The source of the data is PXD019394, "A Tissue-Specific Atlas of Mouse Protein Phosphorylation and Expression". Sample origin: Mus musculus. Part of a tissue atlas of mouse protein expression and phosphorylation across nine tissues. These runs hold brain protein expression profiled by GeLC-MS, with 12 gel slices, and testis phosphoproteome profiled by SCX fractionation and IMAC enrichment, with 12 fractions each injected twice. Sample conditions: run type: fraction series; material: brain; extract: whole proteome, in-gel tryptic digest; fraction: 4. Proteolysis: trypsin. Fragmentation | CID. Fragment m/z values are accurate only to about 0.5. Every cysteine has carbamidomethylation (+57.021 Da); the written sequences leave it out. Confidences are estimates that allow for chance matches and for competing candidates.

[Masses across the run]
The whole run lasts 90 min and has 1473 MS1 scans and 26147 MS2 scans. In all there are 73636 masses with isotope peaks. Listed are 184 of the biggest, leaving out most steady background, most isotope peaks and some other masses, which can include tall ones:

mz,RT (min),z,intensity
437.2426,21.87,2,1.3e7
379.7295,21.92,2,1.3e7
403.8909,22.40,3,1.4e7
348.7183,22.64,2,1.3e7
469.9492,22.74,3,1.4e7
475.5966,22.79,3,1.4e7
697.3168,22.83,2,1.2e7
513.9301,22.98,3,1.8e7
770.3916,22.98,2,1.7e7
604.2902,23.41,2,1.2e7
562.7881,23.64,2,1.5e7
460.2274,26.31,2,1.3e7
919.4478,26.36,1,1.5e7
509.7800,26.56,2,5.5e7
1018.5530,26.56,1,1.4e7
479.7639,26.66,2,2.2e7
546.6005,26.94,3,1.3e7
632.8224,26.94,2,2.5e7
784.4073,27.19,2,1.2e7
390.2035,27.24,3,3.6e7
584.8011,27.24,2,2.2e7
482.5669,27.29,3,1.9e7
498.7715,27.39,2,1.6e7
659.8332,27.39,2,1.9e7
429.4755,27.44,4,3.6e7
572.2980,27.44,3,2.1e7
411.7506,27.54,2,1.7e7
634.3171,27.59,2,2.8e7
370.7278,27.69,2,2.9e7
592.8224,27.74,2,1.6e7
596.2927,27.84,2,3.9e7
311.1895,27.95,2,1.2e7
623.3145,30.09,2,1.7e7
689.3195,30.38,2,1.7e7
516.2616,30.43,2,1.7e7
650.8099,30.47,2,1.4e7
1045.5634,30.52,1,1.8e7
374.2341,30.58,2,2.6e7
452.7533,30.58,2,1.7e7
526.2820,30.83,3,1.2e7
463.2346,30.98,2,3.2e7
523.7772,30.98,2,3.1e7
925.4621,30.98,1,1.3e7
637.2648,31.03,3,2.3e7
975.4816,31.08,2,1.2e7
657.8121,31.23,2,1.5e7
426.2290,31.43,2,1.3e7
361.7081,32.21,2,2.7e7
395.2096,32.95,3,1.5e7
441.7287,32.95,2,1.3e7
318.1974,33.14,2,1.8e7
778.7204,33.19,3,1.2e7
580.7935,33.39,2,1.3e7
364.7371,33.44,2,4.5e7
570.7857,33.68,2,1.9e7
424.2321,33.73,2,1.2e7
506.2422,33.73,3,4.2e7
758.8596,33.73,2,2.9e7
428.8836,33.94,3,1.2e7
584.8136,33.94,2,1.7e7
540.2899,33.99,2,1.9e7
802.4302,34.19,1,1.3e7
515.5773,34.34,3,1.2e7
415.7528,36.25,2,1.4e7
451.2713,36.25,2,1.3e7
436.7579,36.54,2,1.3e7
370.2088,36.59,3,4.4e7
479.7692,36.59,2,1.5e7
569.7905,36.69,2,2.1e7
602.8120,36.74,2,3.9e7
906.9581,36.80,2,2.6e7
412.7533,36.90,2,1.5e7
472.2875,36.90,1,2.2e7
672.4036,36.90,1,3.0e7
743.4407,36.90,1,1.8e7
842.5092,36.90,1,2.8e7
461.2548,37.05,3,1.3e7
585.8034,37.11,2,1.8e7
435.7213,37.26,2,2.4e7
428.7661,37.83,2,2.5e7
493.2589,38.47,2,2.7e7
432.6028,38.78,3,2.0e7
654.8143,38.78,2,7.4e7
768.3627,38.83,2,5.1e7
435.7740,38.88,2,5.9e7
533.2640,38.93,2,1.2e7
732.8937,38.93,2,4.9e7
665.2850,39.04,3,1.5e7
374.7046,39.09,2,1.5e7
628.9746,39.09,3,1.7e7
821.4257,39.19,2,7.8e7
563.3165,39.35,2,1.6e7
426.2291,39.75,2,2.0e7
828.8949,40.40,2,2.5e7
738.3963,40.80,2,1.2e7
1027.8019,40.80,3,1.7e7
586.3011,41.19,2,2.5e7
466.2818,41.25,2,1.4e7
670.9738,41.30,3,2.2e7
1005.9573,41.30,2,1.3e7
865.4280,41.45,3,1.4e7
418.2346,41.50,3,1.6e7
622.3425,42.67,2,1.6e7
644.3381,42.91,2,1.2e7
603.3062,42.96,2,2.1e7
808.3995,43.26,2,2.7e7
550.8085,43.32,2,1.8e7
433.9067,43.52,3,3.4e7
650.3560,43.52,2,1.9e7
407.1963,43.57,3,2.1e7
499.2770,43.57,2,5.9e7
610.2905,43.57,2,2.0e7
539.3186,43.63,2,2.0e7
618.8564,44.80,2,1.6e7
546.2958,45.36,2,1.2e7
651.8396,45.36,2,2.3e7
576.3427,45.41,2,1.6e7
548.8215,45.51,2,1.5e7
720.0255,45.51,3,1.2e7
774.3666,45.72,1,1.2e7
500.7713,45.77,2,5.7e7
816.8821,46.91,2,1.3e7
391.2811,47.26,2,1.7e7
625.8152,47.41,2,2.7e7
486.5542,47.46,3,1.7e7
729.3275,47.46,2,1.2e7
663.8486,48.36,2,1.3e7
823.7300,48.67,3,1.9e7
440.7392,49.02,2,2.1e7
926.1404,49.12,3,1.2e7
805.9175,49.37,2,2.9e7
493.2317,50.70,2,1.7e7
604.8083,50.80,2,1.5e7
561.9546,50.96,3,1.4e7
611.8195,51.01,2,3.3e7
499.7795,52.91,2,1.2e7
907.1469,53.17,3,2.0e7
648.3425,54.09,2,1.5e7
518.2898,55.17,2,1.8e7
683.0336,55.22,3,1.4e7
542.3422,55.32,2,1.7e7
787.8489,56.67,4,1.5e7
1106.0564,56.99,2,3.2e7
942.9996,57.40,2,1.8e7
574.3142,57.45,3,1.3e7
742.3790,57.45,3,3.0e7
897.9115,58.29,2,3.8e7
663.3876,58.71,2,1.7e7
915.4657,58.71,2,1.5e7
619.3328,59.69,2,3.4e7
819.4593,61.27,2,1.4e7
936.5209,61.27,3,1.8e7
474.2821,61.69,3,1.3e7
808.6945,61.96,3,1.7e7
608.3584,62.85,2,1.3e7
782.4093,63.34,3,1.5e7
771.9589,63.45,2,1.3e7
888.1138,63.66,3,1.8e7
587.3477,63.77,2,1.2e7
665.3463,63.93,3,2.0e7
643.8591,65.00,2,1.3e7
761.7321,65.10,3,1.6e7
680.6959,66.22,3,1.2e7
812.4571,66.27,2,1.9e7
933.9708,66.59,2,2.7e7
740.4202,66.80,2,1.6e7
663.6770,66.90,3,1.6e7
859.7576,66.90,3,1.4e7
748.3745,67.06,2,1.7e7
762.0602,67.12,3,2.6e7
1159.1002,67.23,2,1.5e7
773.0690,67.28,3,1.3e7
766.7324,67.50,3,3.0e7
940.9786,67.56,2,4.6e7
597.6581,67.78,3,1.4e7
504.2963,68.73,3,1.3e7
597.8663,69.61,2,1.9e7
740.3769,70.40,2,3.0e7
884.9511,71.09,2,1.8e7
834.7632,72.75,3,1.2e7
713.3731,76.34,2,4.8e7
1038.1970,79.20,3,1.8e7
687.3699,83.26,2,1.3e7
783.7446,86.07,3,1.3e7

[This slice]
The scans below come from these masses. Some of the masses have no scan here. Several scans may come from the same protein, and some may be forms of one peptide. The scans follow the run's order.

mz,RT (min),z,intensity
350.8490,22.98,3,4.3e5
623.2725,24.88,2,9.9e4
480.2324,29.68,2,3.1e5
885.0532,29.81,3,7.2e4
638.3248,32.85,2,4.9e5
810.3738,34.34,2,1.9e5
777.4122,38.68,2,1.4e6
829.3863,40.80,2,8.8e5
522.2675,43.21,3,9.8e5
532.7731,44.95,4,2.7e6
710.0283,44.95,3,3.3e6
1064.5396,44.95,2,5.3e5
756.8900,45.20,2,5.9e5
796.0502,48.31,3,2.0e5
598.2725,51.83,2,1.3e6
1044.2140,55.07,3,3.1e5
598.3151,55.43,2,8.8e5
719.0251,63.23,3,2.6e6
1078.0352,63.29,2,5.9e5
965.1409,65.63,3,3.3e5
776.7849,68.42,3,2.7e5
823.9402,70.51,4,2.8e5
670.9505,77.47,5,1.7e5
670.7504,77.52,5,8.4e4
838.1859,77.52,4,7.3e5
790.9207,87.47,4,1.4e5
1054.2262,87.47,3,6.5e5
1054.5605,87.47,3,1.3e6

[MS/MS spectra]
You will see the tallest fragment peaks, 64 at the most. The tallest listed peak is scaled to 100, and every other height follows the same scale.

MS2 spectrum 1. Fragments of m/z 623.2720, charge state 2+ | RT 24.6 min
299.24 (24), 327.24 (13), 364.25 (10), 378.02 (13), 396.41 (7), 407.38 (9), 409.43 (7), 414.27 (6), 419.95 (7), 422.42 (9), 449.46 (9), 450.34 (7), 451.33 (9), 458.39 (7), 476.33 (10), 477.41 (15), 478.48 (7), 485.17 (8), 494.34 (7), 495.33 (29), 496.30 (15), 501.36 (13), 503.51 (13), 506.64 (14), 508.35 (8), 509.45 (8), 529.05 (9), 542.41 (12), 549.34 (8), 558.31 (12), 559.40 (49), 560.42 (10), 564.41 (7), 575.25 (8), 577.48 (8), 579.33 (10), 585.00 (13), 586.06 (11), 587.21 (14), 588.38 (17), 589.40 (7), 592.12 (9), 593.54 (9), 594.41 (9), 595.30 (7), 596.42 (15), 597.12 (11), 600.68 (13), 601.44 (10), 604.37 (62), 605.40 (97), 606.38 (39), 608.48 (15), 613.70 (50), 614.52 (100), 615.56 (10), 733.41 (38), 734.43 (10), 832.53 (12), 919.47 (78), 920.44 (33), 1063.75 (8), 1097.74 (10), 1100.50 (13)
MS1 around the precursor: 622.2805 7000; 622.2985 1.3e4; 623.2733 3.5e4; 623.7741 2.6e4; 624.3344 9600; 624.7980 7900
Ion assignments: 614.52 prec-H2O 2+; 919.47 y(8); 733.41 y(6); 920.44 y(8) iso1; 495.33 b(4)-H2O; 299.24 a(2); 327.24 b(2); 503.51 y(4); 832.53 y(7); 734.43 y(6) iso1; 396.41 b(3)-H2O; 414.27 b(3)
Possible sequences:
  YYSVDDNQNK 90%
Source protein: Nuclear receptor coactivator 7 (Ncoa7, Q6DFV7)

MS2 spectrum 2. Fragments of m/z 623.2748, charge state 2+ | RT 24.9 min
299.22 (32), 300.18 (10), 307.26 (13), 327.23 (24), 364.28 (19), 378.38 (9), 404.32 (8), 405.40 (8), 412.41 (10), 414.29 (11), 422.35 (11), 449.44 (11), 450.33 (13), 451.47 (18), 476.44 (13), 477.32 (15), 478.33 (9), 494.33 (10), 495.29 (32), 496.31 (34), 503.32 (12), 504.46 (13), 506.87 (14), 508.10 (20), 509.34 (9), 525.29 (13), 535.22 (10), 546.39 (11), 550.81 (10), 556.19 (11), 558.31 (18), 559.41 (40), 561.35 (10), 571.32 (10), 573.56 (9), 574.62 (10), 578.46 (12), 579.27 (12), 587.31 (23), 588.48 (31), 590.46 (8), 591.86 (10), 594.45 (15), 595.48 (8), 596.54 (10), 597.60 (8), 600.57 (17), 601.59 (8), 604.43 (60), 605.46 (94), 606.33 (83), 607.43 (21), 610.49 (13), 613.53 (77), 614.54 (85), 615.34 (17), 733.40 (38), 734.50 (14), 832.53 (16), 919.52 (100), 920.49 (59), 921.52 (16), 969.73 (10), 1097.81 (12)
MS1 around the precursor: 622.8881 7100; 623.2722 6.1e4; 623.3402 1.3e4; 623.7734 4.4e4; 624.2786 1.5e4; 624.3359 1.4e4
The same precursor as scan 1 and at about the same time. The peaks in common include that scan's b(2), b(3), y(4), y(6), y(7) and y(8).
Ion assignments: 919.52 y(8); 614.54 prec-H2O 2+; 920.49 y(8) iso1; 733.40 y(6); 299.22 a(2); 495.29 b(4)-H2O; 327.23 b(2); 832.53 y(7); 734.50 y(6) iso1; 503.32 y(4); 414.29 b(3)
Possible sequences:
  YYSVDDNQNK 90%
Source protein: Nuclear receptor coactivator 7 (Ncoa7, Q6DFV7)

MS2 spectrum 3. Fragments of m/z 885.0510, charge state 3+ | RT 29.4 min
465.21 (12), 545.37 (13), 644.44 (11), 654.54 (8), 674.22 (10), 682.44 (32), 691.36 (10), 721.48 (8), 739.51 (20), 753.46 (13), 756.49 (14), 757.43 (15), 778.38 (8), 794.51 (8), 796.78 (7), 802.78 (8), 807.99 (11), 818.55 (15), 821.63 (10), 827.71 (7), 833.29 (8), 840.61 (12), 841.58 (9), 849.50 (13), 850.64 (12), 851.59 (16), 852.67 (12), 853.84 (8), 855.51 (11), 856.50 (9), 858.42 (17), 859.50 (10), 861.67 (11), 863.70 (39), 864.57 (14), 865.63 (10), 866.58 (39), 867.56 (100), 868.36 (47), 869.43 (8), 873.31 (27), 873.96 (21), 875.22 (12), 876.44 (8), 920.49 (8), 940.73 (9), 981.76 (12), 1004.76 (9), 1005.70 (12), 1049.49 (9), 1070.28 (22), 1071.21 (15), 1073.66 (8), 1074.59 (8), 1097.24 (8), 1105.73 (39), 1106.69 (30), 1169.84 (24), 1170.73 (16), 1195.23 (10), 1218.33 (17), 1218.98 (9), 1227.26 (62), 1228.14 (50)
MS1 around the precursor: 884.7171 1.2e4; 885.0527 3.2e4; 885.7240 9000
Ion assignments: 1227.26 y(23) 2+; 863.70 y(8); 1105.73 y(20) 2+; 866.58 y(16) 2+; 1169.84 y(22) 2+; 1070.28 y(19) 2+; 864.57 y(8) iso1; 981.76 b(19) 2+; 691.36 y(6); 1049.49 y(10) or b(10); 1004.76 y(18) 2+; 920.49 y(9); 802.78 y(15) 2+ or b(15) 2+
Possible sequences:
  AQDGAAMEM(+15.99)QPLKSEEGGDGDEKDK selected as M+1 55%
  AQDGAAMEM(+15.99)Q(+0.98)PLKSEEGGDGDEKDK 20%
The extra dalton could be deamidation or an isotope peak.
Source protein: Plasma membrane calcium-transporting ATPase 1 (Atp2b1, G5E829), if the peptide is right

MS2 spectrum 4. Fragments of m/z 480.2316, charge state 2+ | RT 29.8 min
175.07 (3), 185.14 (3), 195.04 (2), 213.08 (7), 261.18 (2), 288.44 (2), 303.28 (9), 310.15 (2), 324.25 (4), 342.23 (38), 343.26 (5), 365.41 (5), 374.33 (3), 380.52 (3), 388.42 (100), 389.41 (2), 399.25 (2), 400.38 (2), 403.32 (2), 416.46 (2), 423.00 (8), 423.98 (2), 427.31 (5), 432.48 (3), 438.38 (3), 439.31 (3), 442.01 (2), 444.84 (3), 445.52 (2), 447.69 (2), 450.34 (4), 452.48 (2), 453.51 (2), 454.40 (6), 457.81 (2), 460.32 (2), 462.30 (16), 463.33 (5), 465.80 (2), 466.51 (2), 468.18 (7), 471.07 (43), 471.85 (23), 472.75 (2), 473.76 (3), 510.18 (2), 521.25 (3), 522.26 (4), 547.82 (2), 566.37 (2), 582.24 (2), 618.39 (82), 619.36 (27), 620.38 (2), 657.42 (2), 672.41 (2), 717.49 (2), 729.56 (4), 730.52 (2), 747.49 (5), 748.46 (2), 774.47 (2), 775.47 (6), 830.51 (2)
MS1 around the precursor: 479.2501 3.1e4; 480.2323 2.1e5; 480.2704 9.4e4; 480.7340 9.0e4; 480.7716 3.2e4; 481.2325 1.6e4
Ion assignments: 618.39 y(5); 471.07 prec-H2O 2+; 342.23 b(3); 619.36 y(5) iso1; 303.28 y(2); 423.00 y(7) 2+; 213.08 b(2); 747.49 y(6); 450.34 y(3); 324.25 b(3)-H2O; 439.31 b(4); 185.14 a(2); 657.42 b(6); 748.46 y(6) iso1
Possible sequences:
  DPEPAFQR 99%
Source protein: SLIT-ROBO Rho GTPase-activating protein 2 (Srgap2, Q91Z67)

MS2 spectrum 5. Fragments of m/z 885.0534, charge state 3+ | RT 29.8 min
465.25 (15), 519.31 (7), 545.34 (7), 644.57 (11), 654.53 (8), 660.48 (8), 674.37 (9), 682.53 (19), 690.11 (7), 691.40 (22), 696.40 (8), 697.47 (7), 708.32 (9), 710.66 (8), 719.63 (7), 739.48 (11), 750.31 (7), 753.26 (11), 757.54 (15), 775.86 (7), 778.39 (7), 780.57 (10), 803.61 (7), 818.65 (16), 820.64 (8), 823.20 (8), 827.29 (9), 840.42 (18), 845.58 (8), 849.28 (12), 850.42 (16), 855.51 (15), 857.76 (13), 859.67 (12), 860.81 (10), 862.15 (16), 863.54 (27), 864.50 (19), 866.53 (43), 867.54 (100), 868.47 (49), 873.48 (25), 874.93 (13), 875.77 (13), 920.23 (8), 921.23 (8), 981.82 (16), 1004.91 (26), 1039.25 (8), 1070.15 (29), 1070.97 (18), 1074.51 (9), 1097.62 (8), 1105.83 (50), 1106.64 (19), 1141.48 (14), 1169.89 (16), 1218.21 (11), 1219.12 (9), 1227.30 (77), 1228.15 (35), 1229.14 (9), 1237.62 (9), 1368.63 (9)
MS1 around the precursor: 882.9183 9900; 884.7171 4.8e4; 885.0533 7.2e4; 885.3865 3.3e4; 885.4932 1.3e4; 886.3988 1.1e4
Ion assignments: 1227.30 y(23) 2+; 1105.83 y(20) 2+; 866.53 y(16) 2+; 1070.15 y(19) 2+; 863.54 y(8); 1004.91 y(18) 2+; 691.40 y(6); 864.50 y(8) iso1; 981.82 b(19) 2+; 818.65 y(23) 3+; 1169.89 y(22) 2+; 1141.48 y(21) 2+; 674.37 y(6)-NH3; 920.23 y(9); 519.31 y(4)
Possible sequences:
  AQDGAAMEM(+15.99)QPLKSEEGGDGDEKDK selected as M+1 45%
  AQDGAAM(+15.99)EMQPLKSEEGGDGDEKDK selected as M+1 30%
  AQDGAAMEM(+15.99)Q(+0.98)PLKSEEGGDGDEKDK 25%
Source protein: Plasma membrane calcium-transporting ATPase 1 (Atp2b1, G5E829)

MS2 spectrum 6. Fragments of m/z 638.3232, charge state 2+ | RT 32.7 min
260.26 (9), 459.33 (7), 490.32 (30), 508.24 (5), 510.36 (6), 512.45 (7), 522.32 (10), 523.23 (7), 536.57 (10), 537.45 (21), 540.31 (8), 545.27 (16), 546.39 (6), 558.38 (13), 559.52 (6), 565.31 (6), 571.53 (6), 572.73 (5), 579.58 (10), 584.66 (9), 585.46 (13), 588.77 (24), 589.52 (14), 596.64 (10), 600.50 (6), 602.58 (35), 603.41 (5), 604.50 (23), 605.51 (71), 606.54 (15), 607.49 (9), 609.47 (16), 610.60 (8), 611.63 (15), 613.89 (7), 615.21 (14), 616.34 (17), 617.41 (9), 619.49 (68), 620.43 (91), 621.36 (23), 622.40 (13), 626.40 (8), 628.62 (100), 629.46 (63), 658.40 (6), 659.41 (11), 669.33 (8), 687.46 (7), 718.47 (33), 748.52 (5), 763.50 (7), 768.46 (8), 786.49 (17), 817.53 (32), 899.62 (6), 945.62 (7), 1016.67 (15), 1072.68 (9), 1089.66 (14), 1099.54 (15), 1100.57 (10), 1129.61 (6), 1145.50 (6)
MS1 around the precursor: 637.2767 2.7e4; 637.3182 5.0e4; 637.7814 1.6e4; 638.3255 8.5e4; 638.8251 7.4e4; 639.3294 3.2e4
Ion assignments: 718.47 y(6); 817.53 y(7); 490.32 y(4); 786.49 b(8); 545.27 y(10) 2+; 1016.67 b(10); 589.52 y(5); 1089.66 y(10); 558.38 b(6); 659.41 a(7); 1072.68 y(10)-NH3; 260.26 y(2); 540.31 b(6)-H2O; 669.33 b(7)-H2O; 768.46 b(8)-H2O; 687.46 b(7); 945.62 y(8); 459.33 b(5); 571.53 y(5)-H2O; 559.52 b(6) iso1; 1129.61 b(11)
Possible sequences:
  VSGSQVEVN(+0.98)DIK 95%
Source protein: SLIT-ROBO Rho GTPase-activating protein 2 (Srgap2, Q91Z67) (or a close relative)

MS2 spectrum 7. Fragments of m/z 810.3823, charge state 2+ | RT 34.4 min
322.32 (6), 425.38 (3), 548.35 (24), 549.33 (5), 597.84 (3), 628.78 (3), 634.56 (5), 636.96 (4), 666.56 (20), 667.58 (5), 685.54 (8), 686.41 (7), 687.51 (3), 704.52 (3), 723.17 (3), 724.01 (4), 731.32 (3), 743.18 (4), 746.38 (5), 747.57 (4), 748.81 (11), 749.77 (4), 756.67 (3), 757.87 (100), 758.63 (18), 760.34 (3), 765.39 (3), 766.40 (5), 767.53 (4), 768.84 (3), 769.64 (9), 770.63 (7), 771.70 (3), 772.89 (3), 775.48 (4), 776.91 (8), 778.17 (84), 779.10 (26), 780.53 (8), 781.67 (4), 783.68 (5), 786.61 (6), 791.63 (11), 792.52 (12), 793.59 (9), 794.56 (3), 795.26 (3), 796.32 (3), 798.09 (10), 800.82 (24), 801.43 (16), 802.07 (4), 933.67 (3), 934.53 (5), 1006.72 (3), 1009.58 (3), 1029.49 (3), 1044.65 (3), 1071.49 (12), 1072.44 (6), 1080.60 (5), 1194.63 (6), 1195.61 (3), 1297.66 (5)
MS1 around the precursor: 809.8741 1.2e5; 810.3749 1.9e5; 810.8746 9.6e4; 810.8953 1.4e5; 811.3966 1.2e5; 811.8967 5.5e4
Ion assignments: 800.82 prec-H2O 2+; 548.35 y(4); 666.56 y(10) 2+; 1071.49 b(9); 685.54 y(5); 686.41 b(6); 322.32 y(2); 1072.44 b(9) iso1; 1194.63 y(9); 786.61 y(6); 1297.66 b(11); 1080.60 y(8); 766.40 y(12) 2+; 934.53 b(8); 549.33 y(4) iso1; 687.51 b(6) iso1; 1195.61 y(9) iso1; 425.38 b(4); 597.84 y(9) 2+
Possible sequences:
  SSIHNFM(+15.99)THPEFR selected as M+1 99%
Source protein: Plasma membrane calcium-transporting ATPase 1 (Atp2b1, G5E829)

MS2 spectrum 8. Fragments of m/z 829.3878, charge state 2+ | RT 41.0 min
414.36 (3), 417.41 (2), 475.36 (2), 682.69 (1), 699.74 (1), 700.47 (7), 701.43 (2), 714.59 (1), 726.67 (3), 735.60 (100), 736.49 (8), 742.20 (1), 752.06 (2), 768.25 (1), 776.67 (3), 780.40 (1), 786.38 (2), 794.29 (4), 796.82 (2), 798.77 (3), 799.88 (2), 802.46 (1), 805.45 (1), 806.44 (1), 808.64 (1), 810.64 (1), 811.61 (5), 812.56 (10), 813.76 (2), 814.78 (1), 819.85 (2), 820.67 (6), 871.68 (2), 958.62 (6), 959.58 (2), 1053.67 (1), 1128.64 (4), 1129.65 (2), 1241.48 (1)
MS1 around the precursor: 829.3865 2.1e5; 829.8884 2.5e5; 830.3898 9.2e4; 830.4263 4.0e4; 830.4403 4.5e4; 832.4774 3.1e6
Ion assignments: 735.60 y(14) 2+; 700.47 y(6); 958.62 b(10); 820.67 prec-H2O 2+; 701.43 y(6) iso1; 786.38 b(8)
Possible sequences:
  TSPNEGLSGN(+0.98)PADLER 80%
  TSPN(+0.98)EGLSGNPADLER 5%
Same sequence; the site is what is uncertain.
Source protein: Plasma membrane calcium-transporting ATPase 1 (Atp2b1, G5E829)

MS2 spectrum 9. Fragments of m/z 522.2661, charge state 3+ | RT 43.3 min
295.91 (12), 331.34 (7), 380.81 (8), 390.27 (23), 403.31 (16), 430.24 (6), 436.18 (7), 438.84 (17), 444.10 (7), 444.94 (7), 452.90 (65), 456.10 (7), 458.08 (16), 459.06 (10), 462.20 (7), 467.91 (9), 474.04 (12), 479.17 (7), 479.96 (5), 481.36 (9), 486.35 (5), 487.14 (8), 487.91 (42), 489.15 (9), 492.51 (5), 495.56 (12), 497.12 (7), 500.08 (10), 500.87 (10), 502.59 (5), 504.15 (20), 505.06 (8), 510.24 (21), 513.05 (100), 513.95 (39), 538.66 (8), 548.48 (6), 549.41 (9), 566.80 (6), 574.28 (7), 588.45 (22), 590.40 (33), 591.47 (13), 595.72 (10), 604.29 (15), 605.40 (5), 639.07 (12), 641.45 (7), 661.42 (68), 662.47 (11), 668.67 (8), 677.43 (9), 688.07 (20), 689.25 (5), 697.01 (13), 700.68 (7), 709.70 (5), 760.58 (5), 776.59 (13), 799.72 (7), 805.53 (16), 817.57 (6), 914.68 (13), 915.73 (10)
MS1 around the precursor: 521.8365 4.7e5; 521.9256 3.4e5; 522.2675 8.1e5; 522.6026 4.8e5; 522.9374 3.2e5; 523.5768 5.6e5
Ion assignments: 661.42 y(6); 452.90 b(7) 2+; 390.27 y(3); 588.45 b(10) 2+; 403.31 b(6) 2+; 805.53 b(6); 604.29 y(5); 639.07 b(11) 2+; 662.47 y(6) iso1; 481.36 b(8) 2+; 677.43 b(5); 549.41 b(4); 380.81 y(7) 2+; 444.94 y(8) 2+; 331.34 y(6) 2+; 436.18 b(3); 760.58 y(7); 605.40 y(5) iso1
Possible sequences:
  KFCIQQVGDVTNR 99%
Source protein: Receptor-type tyrosine-protein phosphatase alpha (Ptpra, P18052)

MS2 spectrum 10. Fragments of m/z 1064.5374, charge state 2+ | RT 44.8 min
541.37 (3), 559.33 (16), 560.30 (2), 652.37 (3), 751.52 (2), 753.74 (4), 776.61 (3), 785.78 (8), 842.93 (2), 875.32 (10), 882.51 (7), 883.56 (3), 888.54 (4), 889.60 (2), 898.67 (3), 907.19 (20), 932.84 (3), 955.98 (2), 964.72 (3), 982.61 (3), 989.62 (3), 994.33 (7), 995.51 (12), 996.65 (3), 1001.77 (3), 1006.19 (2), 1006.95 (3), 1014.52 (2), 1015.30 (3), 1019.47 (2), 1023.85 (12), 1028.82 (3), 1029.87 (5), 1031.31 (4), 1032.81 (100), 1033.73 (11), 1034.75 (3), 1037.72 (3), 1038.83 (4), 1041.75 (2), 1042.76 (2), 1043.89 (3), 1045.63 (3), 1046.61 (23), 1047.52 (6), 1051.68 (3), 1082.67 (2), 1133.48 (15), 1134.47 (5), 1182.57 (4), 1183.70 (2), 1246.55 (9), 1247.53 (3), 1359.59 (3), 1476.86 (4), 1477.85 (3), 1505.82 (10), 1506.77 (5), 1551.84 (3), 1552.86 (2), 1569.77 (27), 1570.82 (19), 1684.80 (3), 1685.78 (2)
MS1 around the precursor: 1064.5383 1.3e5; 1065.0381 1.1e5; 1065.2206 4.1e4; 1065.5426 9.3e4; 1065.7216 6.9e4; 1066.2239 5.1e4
Ion assignments: 1569.77 y(15); 1046.61 y(10); 907.19 y(17) 2+; 1570.82 y(15) iso1; 559.33 b(5); 1133.48 y(11); 995.51 b(9); 1246.55 y(12); 882.51 b(8); 1047.52 y(10) iso1; 1134.47 y(11) iso1; 888.54 y(8); 1476.86 b(14); 996.65 b(9) iso1; 1247.53 y(12) iso1; 1684.80 y(16); 541.37 b(5)-H2O; 652.37 y(6); 1551.84 y(15)-H2O; 883.56 b(8) iso1; 1477.85 b(14) iso1; 989.62 y(9); 1685.78 y(16) iso1; 1082.67 b(10); 842.93 y(16) 2+; 889.60 y(8) iso1; 560.30 b(5) iso1
Possible sequences:
  SLDKDPLLLSGTHVM(+15.99)EGSGR 99%
Source protein: Plasma membrane calcium-transporting ATPase 1 (Atp2b1, G5E829)

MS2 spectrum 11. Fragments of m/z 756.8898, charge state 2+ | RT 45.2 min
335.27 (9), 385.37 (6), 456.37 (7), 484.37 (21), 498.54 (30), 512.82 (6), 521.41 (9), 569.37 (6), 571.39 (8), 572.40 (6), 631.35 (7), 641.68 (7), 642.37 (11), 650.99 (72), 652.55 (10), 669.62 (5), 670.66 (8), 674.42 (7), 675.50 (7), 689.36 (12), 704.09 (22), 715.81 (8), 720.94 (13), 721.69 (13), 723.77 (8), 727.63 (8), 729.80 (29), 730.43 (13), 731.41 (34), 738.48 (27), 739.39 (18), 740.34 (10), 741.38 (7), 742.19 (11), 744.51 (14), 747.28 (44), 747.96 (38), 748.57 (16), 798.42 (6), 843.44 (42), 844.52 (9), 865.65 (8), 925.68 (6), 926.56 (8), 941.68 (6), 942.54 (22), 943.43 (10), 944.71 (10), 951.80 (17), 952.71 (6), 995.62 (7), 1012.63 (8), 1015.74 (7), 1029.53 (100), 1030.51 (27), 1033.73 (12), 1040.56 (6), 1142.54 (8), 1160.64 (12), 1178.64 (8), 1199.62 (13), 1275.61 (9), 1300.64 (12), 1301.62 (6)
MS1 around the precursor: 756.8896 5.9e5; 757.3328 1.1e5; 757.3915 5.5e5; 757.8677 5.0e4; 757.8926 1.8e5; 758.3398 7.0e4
Ion assignments: 1029.53 y(9); 650.99 y(12) 2+; 843.44 y(7); 747.96 prec-H2O 2+; 1030.51 y(9) iso1; 942.54 y(8); 484.37 b(5); 1199.62 y(11); 1160.64 b(11)-H2O; 1300.64 y(12); 943.43 y(8) iso1; 652.55 b(7)-H2O; 335.27 y(3); 844.52 y(7) iso1; 926.56 b(9)-H2O; 571.39 b(6); 1142.54 y(10); 1178.64 b(11); 456.37 a(5); 569.37 y(5); 1301.62 y(12) iso1
Possible sequences:
  LVTGISVNCAYTSK 99%
Source protein: Plasma membrane calcium-transporting ATPase 1 (Atp2b1, G5E829)

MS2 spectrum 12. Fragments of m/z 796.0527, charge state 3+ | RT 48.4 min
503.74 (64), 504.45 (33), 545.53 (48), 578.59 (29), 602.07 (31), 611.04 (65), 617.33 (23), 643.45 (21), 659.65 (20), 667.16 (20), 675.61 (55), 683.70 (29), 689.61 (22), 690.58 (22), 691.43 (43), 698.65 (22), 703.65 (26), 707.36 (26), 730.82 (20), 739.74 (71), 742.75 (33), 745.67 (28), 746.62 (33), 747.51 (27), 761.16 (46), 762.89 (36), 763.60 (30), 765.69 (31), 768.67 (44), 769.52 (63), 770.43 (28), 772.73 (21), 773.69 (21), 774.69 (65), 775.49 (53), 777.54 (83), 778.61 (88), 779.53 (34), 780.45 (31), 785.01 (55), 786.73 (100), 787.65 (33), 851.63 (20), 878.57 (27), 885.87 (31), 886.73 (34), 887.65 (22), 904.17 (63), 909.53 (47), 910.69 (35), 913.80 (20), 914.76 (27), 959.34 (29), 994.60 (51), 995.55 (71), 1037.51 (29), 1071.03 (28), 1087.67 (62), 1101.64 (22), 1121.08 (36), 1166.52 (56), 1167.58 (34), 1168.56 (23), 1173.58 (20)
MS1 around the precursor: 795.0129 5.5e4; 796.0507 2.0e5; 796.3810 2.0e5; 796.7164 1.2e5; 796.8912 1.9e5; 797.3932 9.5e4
Ion assignments: 739.74 b(12) 2+; 611.04 b(10) 2+; 1166.52 y(8); 675.61 b(11) 2+; 909.53 y(6); 910.69 y(6) iso1; 1167.58 y(8) iso1; 885.87 b(14) 2+; 959.34 b(15) 2+; 1037.51 y(7); 878.57 b(7); 617.33 y(4)
Possible sequences:
  LQRPHM(+15.99)VQTLEQYEFCYK 99%
Source protein: Receptor-type tyrosine-protein phosphatase alpha (Ptpra, P18052) (or a close relative)

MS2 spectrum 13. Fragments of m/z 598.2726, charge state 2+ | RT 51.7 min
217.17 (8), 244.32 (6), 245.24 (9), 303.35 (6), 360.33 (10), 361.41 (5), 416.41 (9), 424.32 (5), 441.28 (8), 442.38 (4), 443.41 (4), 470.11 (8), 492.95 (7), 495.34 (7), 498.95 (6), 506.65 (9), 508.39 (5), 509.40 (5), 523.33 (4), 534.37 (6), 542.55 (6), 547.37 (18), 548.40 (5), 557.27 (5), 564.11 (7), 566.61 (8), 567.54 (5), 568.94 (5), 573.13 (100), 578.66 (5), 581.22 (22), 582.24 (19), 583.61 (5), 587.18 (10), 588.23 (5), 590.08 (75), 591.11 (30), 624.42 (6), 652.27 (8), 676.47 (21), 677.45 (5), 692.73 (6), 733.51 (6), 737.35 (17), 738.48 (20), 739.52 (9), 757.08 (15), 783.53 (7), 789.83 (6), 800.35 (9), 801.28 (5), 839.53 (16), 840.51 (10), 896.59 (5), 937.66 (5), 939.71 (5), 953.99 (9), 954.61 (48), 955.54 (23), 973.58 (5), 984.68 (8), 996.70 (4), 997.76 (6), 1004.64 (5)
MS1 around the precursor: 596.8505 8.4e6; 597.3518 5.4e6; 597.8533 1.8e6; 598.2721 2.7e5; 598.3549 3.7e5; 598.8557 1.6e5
Ion assignments: 573.13 b(5); 737.35 y(5); 360.33 b(3) or y(5)-H2O 2+; 441.28 b(4)-H2O; 508.39 y(3)
Possible sequences:
  EETVNDFWR 60%
Source protein: Receptor-type tyrosine-protein phosphatase alpha (Ptpra, P18052), if the peptide is right

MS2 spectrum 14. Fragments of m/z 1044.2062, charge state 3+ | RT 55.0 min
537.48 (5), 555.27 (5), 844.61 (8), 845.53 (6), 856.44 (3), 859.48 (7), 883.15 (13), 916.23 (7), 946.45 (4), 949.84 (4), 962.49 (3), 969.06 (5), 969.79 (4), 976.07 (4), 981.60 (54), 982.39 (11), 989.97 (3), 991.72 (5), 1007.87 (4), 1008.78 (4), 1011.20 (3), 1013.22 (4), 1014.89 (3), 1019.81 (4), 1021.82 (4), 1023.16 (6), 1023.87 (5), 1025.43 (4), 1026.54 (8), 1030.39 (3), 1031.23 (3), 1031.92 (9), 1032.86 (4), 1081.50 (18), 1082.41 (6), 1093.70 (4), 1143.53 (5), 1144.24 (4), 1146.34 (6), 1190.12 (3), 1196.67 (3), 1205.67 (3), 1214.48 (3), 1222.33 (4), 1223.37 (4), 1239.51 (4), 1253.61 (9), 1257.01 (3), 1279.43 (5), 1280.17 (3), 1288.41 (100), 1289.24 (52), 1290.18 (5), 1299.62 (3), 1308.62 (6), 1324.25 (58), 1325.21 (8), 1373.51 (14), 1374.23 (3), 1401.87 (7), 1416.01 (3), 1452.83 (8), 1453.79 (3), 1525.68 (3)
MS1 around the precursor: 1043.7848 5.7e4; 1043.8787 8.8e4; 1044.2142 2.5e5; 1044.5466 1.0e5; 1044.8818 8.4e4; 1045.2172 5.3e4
Ion assignments: 1288.41 y(23) 2+; 1324.25 y(24) 2+; 981.60 y(27) 3+; 1081.50 y(19) 2+; 1373.51 y(25) 2+; 883.15 y(24) 3+; 844.61 b(17) 2+; 555.27 b(6)
Possible sequences:
  TSPVVAPTSEPSSPLHTQLLKDPEPAFQ(+0.98)R 45%
  TSPVVAPTSEPSSPLHTQ(+0.98)LLKDPEPAFQR 30%
Same sequence; the site is what is uncertain.
Source protein: SLIT-ROBO Rho GTPase-activating protein 2 (Srgap2, Q91Z67), if the peptide is right

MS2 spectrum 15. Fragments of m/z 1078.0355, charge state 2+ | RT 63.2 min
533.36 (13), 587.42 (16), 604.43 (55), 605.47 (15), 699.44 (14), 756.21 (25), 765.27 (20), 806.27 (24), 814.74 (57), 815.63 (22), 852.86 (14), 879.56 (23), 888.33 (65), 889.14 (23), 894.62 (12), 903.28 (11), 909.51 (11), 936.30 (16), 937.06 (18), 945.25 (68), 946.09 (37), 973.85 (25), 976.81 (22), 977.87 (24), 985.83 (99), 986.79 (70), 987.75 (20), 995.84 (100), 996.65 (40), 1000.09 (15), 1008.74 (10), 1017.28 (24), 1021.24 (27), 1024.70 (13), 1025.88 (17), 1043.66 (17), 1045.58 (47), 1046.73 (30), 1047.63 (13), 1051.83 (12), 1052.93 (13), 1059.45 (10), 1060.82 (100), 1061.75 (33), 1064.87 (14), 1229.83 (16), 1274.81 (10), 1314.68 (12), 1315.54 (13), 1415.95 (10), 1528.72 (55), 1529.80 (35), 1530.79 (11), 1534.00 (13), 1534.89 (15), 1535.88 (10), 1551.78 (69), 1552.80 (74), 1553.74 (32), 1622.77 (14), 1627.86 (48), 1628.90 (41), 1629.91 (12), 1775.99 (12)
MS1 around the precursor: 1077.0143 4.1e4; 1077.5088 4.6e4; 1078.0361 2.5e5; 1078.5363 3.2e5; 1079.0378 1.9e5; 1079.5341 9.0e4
Ion assignments: 995.84 b(18) 2+; 985.83 y(17) 2+; 1552.80 y(13) iso1; 1551.78 y(13); 945.25 b(17) 2+; 814.74 b(15) 2+; 1528.72 b(14); 604.43 b(6); 1627.86 b(15); 1628.90 b(15) iso1; 1529.80 b(14) iso1; 1021.24 y(18) 2+; 937.06 y(16) 2+; 587.42 b(6)-NH3; 605.47 b(6) iso1; 1622.77 y(14); 533.36 b(5); 1314.68 b(12)
Possible sequences:
  NAPLHAPPSEHYTIVFNTF 99%
Source protein: Plasma membrane calcium-transporting ATPase 1 (Atp2b1, G5E829)

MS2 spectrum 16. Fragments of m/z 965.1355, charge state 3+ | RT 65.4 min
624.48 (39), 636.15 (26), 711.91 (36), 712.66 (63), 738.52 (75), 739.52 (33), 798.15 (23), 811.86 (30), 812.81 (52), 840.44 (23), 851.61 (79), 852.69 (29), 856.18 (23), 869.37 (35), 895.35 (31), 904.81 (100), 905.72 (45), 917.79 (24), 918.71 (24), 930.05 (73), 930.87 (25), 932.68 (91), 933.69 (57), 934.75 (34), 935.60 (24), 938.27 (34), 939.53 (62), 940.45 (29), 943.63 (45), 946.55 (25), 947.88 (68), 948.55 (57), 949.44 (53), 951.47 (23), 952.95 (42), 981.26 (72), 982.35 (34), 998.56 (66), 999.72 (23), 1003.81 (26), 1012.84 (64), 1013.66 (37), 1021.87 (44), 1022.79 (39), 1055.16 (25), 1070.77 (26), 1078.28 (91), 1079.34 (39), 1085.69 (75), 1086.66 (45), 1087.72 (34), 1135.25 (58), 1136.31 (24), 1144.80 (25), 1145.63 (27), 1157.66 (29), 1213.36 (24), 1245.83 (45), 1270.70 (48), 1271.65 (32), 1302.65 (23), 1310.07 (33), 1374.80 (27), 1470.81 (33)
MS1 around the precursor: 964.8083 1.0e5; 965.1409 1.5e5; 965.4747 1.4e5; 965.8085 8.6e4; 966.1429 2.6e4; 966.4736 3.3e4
Ion assignments: 904.81 b(17) 2+; 1078.28 b(20) 2+; 981.26 y(17) 2+; 947.88 b(18) 2+; 1245.83 b(23) 2+; 1021.87 b(19) 2+; 624.48 y(5); 869.37 b(16) 2+; 1310.07 b(24) 2+; 811.86 b(15) 2+; 1157.66 y(10); 1144.80 b(11)
Possible sequences:
  VHLTPVEGVPDSDYINASFIN(+0.98)GYQEK 45%
  VHLTPVEGVPDSDYIN(+0.98)ASFINGYQEK 30%
Same sequence; the site is what is uncertain.
Source protein: Receptor-type tyrosine-protein phosphatase alpha (Ptpra, P18052), if the peptide is right

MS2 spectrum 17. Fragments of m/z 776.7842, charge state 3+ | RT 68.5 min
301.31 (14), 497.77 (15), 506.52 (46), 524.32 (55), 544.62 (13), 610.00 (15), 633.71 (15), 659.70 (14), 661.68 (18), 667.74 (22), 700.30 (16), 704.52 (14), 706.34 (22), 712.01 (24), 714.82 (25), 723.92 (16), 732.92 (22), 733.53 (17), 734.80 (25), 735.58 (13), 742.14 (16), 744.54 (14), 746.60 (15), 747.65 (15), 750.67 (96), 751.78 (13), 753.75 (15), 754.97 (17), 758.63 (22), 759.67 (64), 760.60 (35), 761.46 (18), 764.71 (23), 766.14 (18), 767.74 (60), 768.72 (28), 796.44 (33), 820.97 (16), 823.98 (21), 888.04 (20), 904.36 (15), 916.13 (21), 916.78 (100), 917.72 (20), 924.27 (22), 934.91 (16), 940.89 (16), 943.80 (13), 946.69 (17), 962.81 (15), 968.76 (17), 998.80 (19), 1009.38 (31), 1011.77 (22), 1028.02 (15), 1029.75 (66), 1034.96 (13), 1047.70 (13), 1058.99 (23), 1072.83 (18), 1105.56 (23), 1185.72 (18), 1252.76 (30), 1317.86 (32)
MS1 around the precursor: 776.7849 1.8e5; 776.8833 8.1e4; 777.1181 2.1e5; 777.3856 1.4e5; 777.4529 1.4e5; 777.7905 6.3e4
Ion assignments: no ion series assigned
Possible sequences: not identified

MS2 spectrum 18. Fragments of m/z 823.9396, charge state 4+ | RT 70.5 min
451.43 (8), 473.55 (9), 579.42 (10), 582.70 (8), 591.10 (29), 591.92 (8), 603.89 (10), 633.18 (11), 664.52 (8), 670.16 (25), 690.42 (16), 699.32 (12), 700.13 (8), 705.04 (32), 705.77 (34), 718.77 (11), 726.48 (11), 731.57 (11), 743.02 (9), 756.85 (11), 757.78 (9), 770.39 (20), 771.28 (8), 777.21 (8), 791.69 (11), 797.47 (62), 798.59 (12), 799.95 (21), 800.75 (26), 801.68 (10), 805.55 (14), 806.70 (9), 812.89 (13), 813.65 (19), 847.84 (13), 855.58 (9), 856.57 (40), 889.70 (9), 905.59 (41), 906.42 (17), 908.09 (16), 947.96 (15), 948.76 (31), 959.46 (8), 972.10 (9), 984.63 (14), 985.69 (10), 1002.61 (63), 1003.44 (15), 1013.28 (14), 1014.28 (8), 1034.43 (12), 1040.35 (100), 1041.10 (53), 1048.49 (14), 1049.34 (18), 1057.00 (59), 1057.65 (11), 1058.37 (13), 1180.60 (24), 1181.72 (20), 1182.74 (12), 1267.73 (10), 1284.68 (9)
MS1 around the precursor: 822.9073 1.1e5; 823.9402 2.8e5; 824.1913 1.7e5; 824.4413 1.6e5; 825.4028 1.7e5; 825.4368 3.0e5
Ion assignments: 1040.35 b(29) 3+; 1002.61 b(28) 3+; 1057.00 b(21) 2+; 905.59 b(18) 2+ or b(26) 3+; 856.57 b(25) 3+; 705.04 b(21) 3+; 800.75 b(16) 2+; 1180.60 y(9); 1181.72 y(9) iso1; 984.63 y(7); 726.48 y(5); 756.85 b(15) 2+; 985.69 y(7) iso1; 579.42 y(4); 1267.73 y(10); 855.58 y(6); 451.43 y(3)
Possible sequences:
  KPHN(+0.98)KPSGVPGVSLLSPLSESPVEEFQYIR 30%
  KPHNKPSGVPGVSLLSPLSESPVEEFQYIR selected as M+1 25%
The extra dalton could be deamidation or an isotope peak.
Source protein: GTPase-activating Rap/Ran-GAP domain-like protein 3 (Garnl3, Q3V0G7), if the peptide is right

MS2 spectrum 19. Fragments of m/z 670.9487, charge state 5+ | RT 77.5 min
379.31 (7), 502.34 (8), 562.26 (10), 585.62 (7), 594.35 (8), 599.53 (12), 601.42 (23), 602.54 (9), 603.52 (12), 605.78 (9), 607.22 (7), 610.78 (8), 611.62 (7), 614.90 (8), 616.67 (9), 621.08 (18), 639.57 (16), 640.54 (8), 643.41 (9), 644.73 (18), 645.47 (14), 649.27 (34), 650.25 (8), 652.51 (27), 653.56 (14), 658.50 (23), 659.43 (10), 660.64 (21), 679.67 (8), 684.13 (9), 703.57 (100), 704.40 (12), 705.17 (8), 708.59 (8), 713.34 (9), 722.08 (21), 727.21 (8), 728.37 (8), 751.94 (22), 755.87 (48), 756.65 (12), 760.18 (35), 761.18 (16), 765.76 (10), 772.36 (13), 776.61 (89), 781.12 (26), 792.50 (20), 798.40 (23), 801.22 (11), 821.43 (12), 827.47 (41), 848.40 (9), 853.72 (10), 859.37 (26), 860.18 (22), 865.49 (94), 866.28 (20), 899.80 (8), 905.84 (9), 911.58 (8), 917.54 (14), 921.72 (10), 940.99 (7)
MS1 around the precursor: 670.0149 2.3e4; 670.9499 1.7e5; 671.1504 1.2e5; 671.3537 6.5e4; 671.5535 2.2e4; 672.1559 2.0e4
Ion assignments: 703.57 y(13) 2+; 865.49 y(24) 3+; 776.61 y(6); 755.87 y(21) 3+; 827.47 y(23) 3+; 760.18 y(14) 2+; 601.42 b(6); 658.50 b(7); 659.43 b(7) iso1; 602.54 b(6) iso1; 502.34 b(5)
Possible sequences:
  MVVTAVGVNSQTGIIFTLLGAGGEEEEKKDEK selected as M+1 65%
  MVVTAVGVN(+0.98)SQTGIIFTLLGAGGEEEEKKDEK 15%
  MVVTAVGVNSQ(+0.98)TGIIFTLLGAGGEEEEKKDEK 5%
The extra dalton could be deamidation or an isotope peak.
Source protein: Plasma membrane calcium-transporting ATPase 1 (Atp2b1, G5E829)

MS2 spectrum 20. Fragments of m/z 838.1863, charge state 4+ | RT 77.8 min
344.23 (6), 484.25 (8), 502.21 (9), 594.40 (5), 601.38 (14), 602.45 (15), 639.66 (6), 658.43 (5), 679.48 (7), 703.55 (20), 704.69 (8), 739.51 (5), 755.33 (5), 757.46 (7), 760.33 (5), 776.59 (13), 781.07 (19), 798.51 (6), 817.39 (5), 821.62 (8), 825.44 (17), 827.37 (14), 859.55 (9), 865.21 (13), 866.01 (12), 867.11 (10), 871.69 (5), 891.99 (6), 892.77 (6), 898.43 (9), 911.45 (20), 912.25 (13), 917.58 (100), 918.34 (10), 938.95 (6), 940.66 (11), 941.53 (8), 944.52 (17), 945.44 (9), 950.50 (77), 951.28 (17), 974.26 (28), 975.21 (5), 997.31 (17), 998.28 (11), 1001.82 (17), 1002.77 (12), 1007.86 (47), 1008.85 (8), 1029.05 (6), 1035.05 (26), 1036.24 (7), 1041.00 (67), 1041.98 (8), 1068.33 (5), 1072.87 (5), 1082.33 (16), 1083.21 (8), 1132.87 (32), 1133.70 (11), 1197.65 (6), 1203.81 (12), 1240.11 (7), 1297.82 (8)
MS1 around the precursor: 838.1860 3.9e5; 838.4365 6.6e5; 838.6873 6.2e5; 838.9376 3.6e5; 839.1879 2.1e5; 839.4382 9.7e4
Ion assignments: 917.58 y(26) 3+; 950.50 y(27) 3+; 1041.00 y(30) 3+; 1007.86 y(29) 3+; 1132.87 y(21) 2+; 703.55 y(13) 2+; 997.31 y(18) 2+; 1082.33 y(20) 2+; 827.37 y(23) 3+; 601.38 b(6); 776.59 y(6); 865.21 y(24) 3+; 940.66 y(17) 2+; 898.43 y(25) 3+; 502.21 b(5) or y(4)-NH3; 484.25 b(5)-H2O; 1240.11 y(23) 2+; 757.46 b(8); 658.43 b(7); 739.51 b(8)-H2O
Possible sequences:
  MVVTAVGVNSQTGIIFTLLGAGGEEEEKKDEK 99%
Source protein: Plasma membrane calcium-transporting ATPase 1 (Atp2b1, G5E829)

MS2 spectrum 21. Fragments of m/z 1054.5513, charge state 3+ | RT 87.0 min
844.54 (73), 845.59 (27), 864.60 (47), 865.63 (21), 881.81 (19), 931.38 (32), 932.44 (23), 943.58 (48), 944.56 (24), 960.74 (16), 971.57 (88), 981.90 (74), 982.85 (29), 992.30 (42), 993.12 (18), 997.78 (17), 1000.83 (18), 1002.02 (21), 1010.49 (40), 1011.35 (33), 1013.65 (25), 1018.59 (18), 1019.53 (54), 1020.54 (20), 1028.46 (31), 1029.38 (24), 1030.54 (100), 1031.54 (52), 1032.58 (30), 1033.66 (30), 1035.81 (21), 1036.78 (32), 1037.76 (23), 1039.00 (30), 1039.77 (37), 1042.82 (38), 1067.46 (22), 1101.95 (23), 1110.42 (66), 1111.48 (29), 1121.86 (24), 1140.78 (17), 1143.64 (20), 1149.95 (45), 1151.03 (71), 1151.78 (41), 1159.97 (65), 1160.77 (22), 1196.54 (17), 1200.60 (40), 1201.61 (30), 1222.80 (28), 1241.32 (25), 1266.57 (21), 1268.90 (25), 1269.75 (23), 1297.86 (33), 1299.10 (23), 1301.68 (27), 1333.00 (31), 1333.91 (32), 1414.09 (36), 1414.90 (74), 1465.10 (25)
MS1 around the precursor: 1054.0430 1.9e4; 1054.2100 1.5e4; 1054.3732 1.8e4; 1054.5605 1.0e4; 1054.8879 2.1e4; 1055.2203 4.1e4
Ion assignments: 1030.54 y(9); 981.90 b(18) 2+; 844.54 y(7); 1110.42 b(21) 2+; 1159.97 b(22) 2+; 1031.54 y(9) iso1; 943.58 y(8); 864.60 b(8); 1149.95 y(21) 2+; 1010.49 b(19) 2+; 1200.60 y(11); 931.38 b(17) 2+; 1333.00 b(25) 2+; 1201.61 y(11) iso1; 1301.68 y(12); 845.59 y(7) iso1; 1465.10 b(27) 2+; 944.56 y(8) iso1; 865.63 b(8) iso1; 1143.64 y(10); 881.81 b(16) 2+
Possible sequences:
  KVPEPEAIPPNILSYLVTGISVN(+0.98)CAYTSK 85%
Source protein: Plasma membrane calcium-transporting ATPase 1 (Atp2b1, G5E829)

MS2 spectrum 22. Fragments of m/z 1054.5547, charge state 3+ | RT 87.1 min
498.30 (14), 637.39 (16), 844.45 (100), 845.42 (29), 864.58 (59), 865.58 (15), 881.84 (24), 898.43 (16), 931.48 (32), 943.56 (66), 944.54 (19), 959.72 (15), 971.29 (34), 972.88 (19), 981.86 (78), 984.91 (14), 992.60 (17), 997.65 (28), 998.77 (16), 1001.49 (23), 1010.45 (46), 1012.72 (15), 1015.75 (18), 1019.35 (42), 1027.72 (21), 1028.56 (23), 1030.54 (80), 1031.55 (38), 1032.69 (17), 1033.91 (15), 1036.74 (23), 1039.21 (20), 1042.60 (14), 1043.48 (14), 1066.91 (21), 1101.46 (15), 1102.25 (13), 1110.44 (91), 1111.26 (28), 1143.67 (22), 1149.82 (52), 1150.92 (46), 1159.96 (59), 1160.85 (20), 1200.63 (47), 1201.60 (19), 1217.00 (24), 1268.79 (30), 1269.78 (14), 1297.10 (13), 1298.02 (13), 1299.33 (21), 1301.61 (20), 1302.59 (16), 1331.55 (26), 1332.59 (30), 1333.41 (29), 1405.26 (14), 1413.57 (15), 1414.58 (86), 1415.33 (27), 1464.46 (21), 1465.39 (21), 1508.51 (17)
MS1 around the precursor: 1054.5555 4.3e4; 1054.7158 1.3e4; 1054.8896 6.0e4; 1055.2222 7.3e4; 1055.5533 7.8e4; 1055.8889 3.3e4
Same precursor as scan 21 and at about the same time. The peaks in common include that scan's b(22) 2+, y(7), y(8), y(9), y(10), y(11), y(12) and y(21) 2+.
Ion assignments: 844.45 y(7); 1110.44 b(21) 2+; 1414.58 b(26) 2+; 1030.54 y(9); 981.86 b(18) 2+; 943.56 y(8); 864.58 b(8); 1159.96 b(22) 2+; 1149.82 y(21) 2+; 1200.63 y(11); 1010.45 b(19) 2+; 1031.55 y(9) iso1; 931.48 b(17) 2+; 1268.79 b(12)-NH3; 845.42 y(7) iso1; 881.84 b(16) 2+; 1143.67 y(10); 1066.91 b(20) 2+; 1301.61 y(12); 1201.60 y(11) iso1; 1508.51 b(28) 2+ or y(28)-H2O 2+; 1302.59 y(12) iso1; 865.58 b(8) iso1; 1101.46 y(20) 2+ or b(21)-H2O 2+; 498.30 y(4); 1269.78 b(12)-NH3 iso1
Possible sequences:
  KVPEPEAIPPNILSYLVTGISVN(+0.98)CAYTSK 95%
Source protein: Plasma membrane calcium-transporting ATPase 1 (Atp2b1, G5E829)

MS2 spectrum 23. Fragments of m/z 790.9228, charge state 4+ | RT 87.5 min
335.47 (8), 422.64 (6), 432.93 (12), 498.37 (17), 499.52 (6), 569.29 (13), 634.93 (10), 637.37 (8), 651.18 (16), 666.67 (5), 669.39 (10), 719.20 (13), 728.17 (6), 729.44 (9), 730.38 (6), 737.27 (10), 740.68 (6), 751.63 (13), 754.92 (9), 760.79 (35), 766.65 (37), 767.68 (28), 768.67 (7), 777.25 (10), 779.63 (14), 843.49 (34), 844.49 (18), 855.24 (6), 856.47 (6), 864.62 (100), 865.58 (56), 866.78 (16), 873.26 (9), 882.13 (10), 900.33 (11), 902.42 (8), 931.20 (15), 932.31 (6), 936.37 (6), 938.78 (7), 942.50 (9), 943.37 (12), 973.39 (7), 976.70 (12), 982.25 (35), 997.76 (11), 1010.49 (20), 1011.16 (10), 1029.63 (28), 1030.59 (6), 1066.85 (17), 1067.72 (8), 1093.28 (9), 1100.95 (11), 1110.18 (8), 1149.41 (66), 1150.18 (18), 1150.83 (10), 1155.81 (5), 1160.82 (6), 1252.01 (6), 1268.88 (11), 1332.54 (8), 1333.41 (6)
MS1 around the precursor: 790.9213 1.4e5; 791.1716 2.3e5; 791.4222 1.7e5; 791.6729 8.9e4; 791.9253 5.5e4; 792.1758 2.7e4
Compared with scan 21, this peptide measures about 0.97 Da lighter. Shared peaks include that scan's b(8), b(17) 2+, b(19) 2+, b(21) 2+ and b(25) 2+.
Ion assignments: 864.62 b(8); 1149.41 y(21) 2+; 865.58 b(8) iso1; 843.49 y(7); 1029.63 y(9); 1010.49 b(19) 2+; 844.49 y(7) iso1; 498.37 y(4); 1066.85 b(20) 2+; 651.18 y(12) 2+; 931.20 b(17) 2+; 569.29 y(5); 751.63 b(7); 432.93 b(8) 2+; 1100.95 y(20) 2+; 1268.88 b(12)-NH3; 1150.83 b(22)-H2O 2+; 942.50 y(8); 729.44 y(6); 1110.18 b(21) 2+; 1332.54 b(25) 2+; 938.78 y(17) 2+; 499.52 y(4) iso1; 1030.59 y(9) iso1; 1155.81 b(11)-NH3
Possible sequences:
  KVPEPEAIPPNILSYLVTGISVNCAYTSK 99%
Source protein: Plasma membrane calcium-transporting ATPase 1 (Atp2b1, G5E829)

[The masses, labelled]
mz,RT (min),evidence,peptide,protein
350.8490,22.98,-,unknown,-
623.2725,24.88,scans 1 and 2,YYSVDDNQNK,Ncoa7
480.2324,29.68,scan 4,DPEPAFQR,Srgap2
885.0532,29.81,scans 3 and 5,AQDGAAMEM(+15.99)QPLKSEEGGDGDEKDK selected as M+1 (uncertain),"Atp2b1, if the peptide is right"
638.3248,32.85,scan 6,VSGSQVEVN(+0.98)DIK,Srgap2 (or a close relative)
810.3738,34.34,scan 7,SSIHNFM(+15.99)THPEFR selected as M+1,Atp2b1
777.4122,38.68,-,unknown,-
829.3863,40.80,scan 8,TSPNEGLSGN(+0.98)PADLER (site uncertain),Atp2b1
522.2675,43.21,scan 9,KFCIQQVGDVTNR,Ptpra
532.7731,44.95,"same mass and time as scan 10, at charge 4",SLDKDPLLLSGTHVM(+15.99)EGSGR,Atp2b1
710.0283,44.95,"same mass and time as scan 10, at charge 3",SLDKDPLLLSGTHVM(+15.99)EGSGR,Atp2b1
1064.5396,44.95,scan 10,SLDKDPLLLSGTHVM(+15.99)EGSGR,Atp2b1
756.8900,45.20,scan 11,LVTGISVNCAYTSK,Atp2b1
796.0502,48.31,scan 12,LQRPHM(+15.99)VQTLEQYEFCYK,Ptpra (or a close relative)
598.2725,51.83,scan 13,EETVNDFWR (uncertain),"Ptpra, if the peptide is right"
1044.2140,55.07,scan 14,TSPVVAPTSEPSSPLHTQLLKDPEPAFQ(+0.98)R (only a guess),"Srgap2, if the peptide is right"
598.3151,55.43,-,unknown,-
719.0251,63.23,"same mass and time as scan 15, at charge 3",NAPLHAPPSEHYTIVFNTF,Atp2b1
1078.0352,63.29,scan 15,NAPLHAPPSEHYTIVFNTF,Atp2b1
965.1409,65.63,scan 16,VHLTPVEGVPDSDYINASFIN(+0.98)GYQEK (only a guess),"Ptpra, if the peptide is right"
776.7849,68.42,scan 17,unknown,-
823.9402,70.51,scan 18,KPHN(+0.98)KPSGVPGVSLLSPLSESPVEEFQYIR (only a guess),"Garnl3, if the peptide is right"
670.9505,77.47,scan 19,MVVTAVGVNSQTGIIFTLLGAGGEEEEKKDEK selected as M+1 (uncertain),Atp2b1
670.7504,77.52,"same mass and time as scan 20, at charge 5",MVVTAVGVNSQTGIIFTLLGAGGEEEEKKDEK,Atp2b1
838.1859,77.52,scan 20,MVVTAVGVNSQTGIIFTLLGAGGEEEEKKDEK,Atp2b1
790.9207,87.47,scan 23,KVPEPEAIPPNILSYLVTGISVNCAYTSK,Atp2b1
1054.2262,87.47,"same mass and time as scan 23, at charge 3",KVPEPEAIPPNILSYLVTGISVNCAYTSK,Atp2b1
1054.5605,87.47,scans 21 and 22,KVPEPEAIPPNILSYLVTGISVN(+0.98)CAYTSK,Atp2b1

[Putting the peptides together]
- Scans 4 and 6: 2 peptides of SLIT-ROBO Rho GTPase-activating protein 2 (Srgap2, Q91Z67). These scans cover residues 528-539 and 1003-1010 of its 1071 residues. 1 of the peptides could also come from a close relative. Scan 14 may belong here too.
- Scans 5, 7, 8, 10, 11, 15, 19, 20, 21, 22 and 23: 8 peptides of Plasma membrane calcium-transporting ATPase 1 (Atp2b1, G5E829). These scans cover residues 65-80, 253-304, 325-349, 499-527, 961-979 and 1139-1151 of its 1220 residues. Scan 3 may belong here too.
- Scans 9 and 12: 2 peptides of Receptor-type tyrosine-protein phosphatase alpha (Ptpra, P18052). These scans cover residues 409-421 and 796-813 of its 829 residues. 1 of the peptides could also come from a close relative. Scans 13 and 16 may belong here too.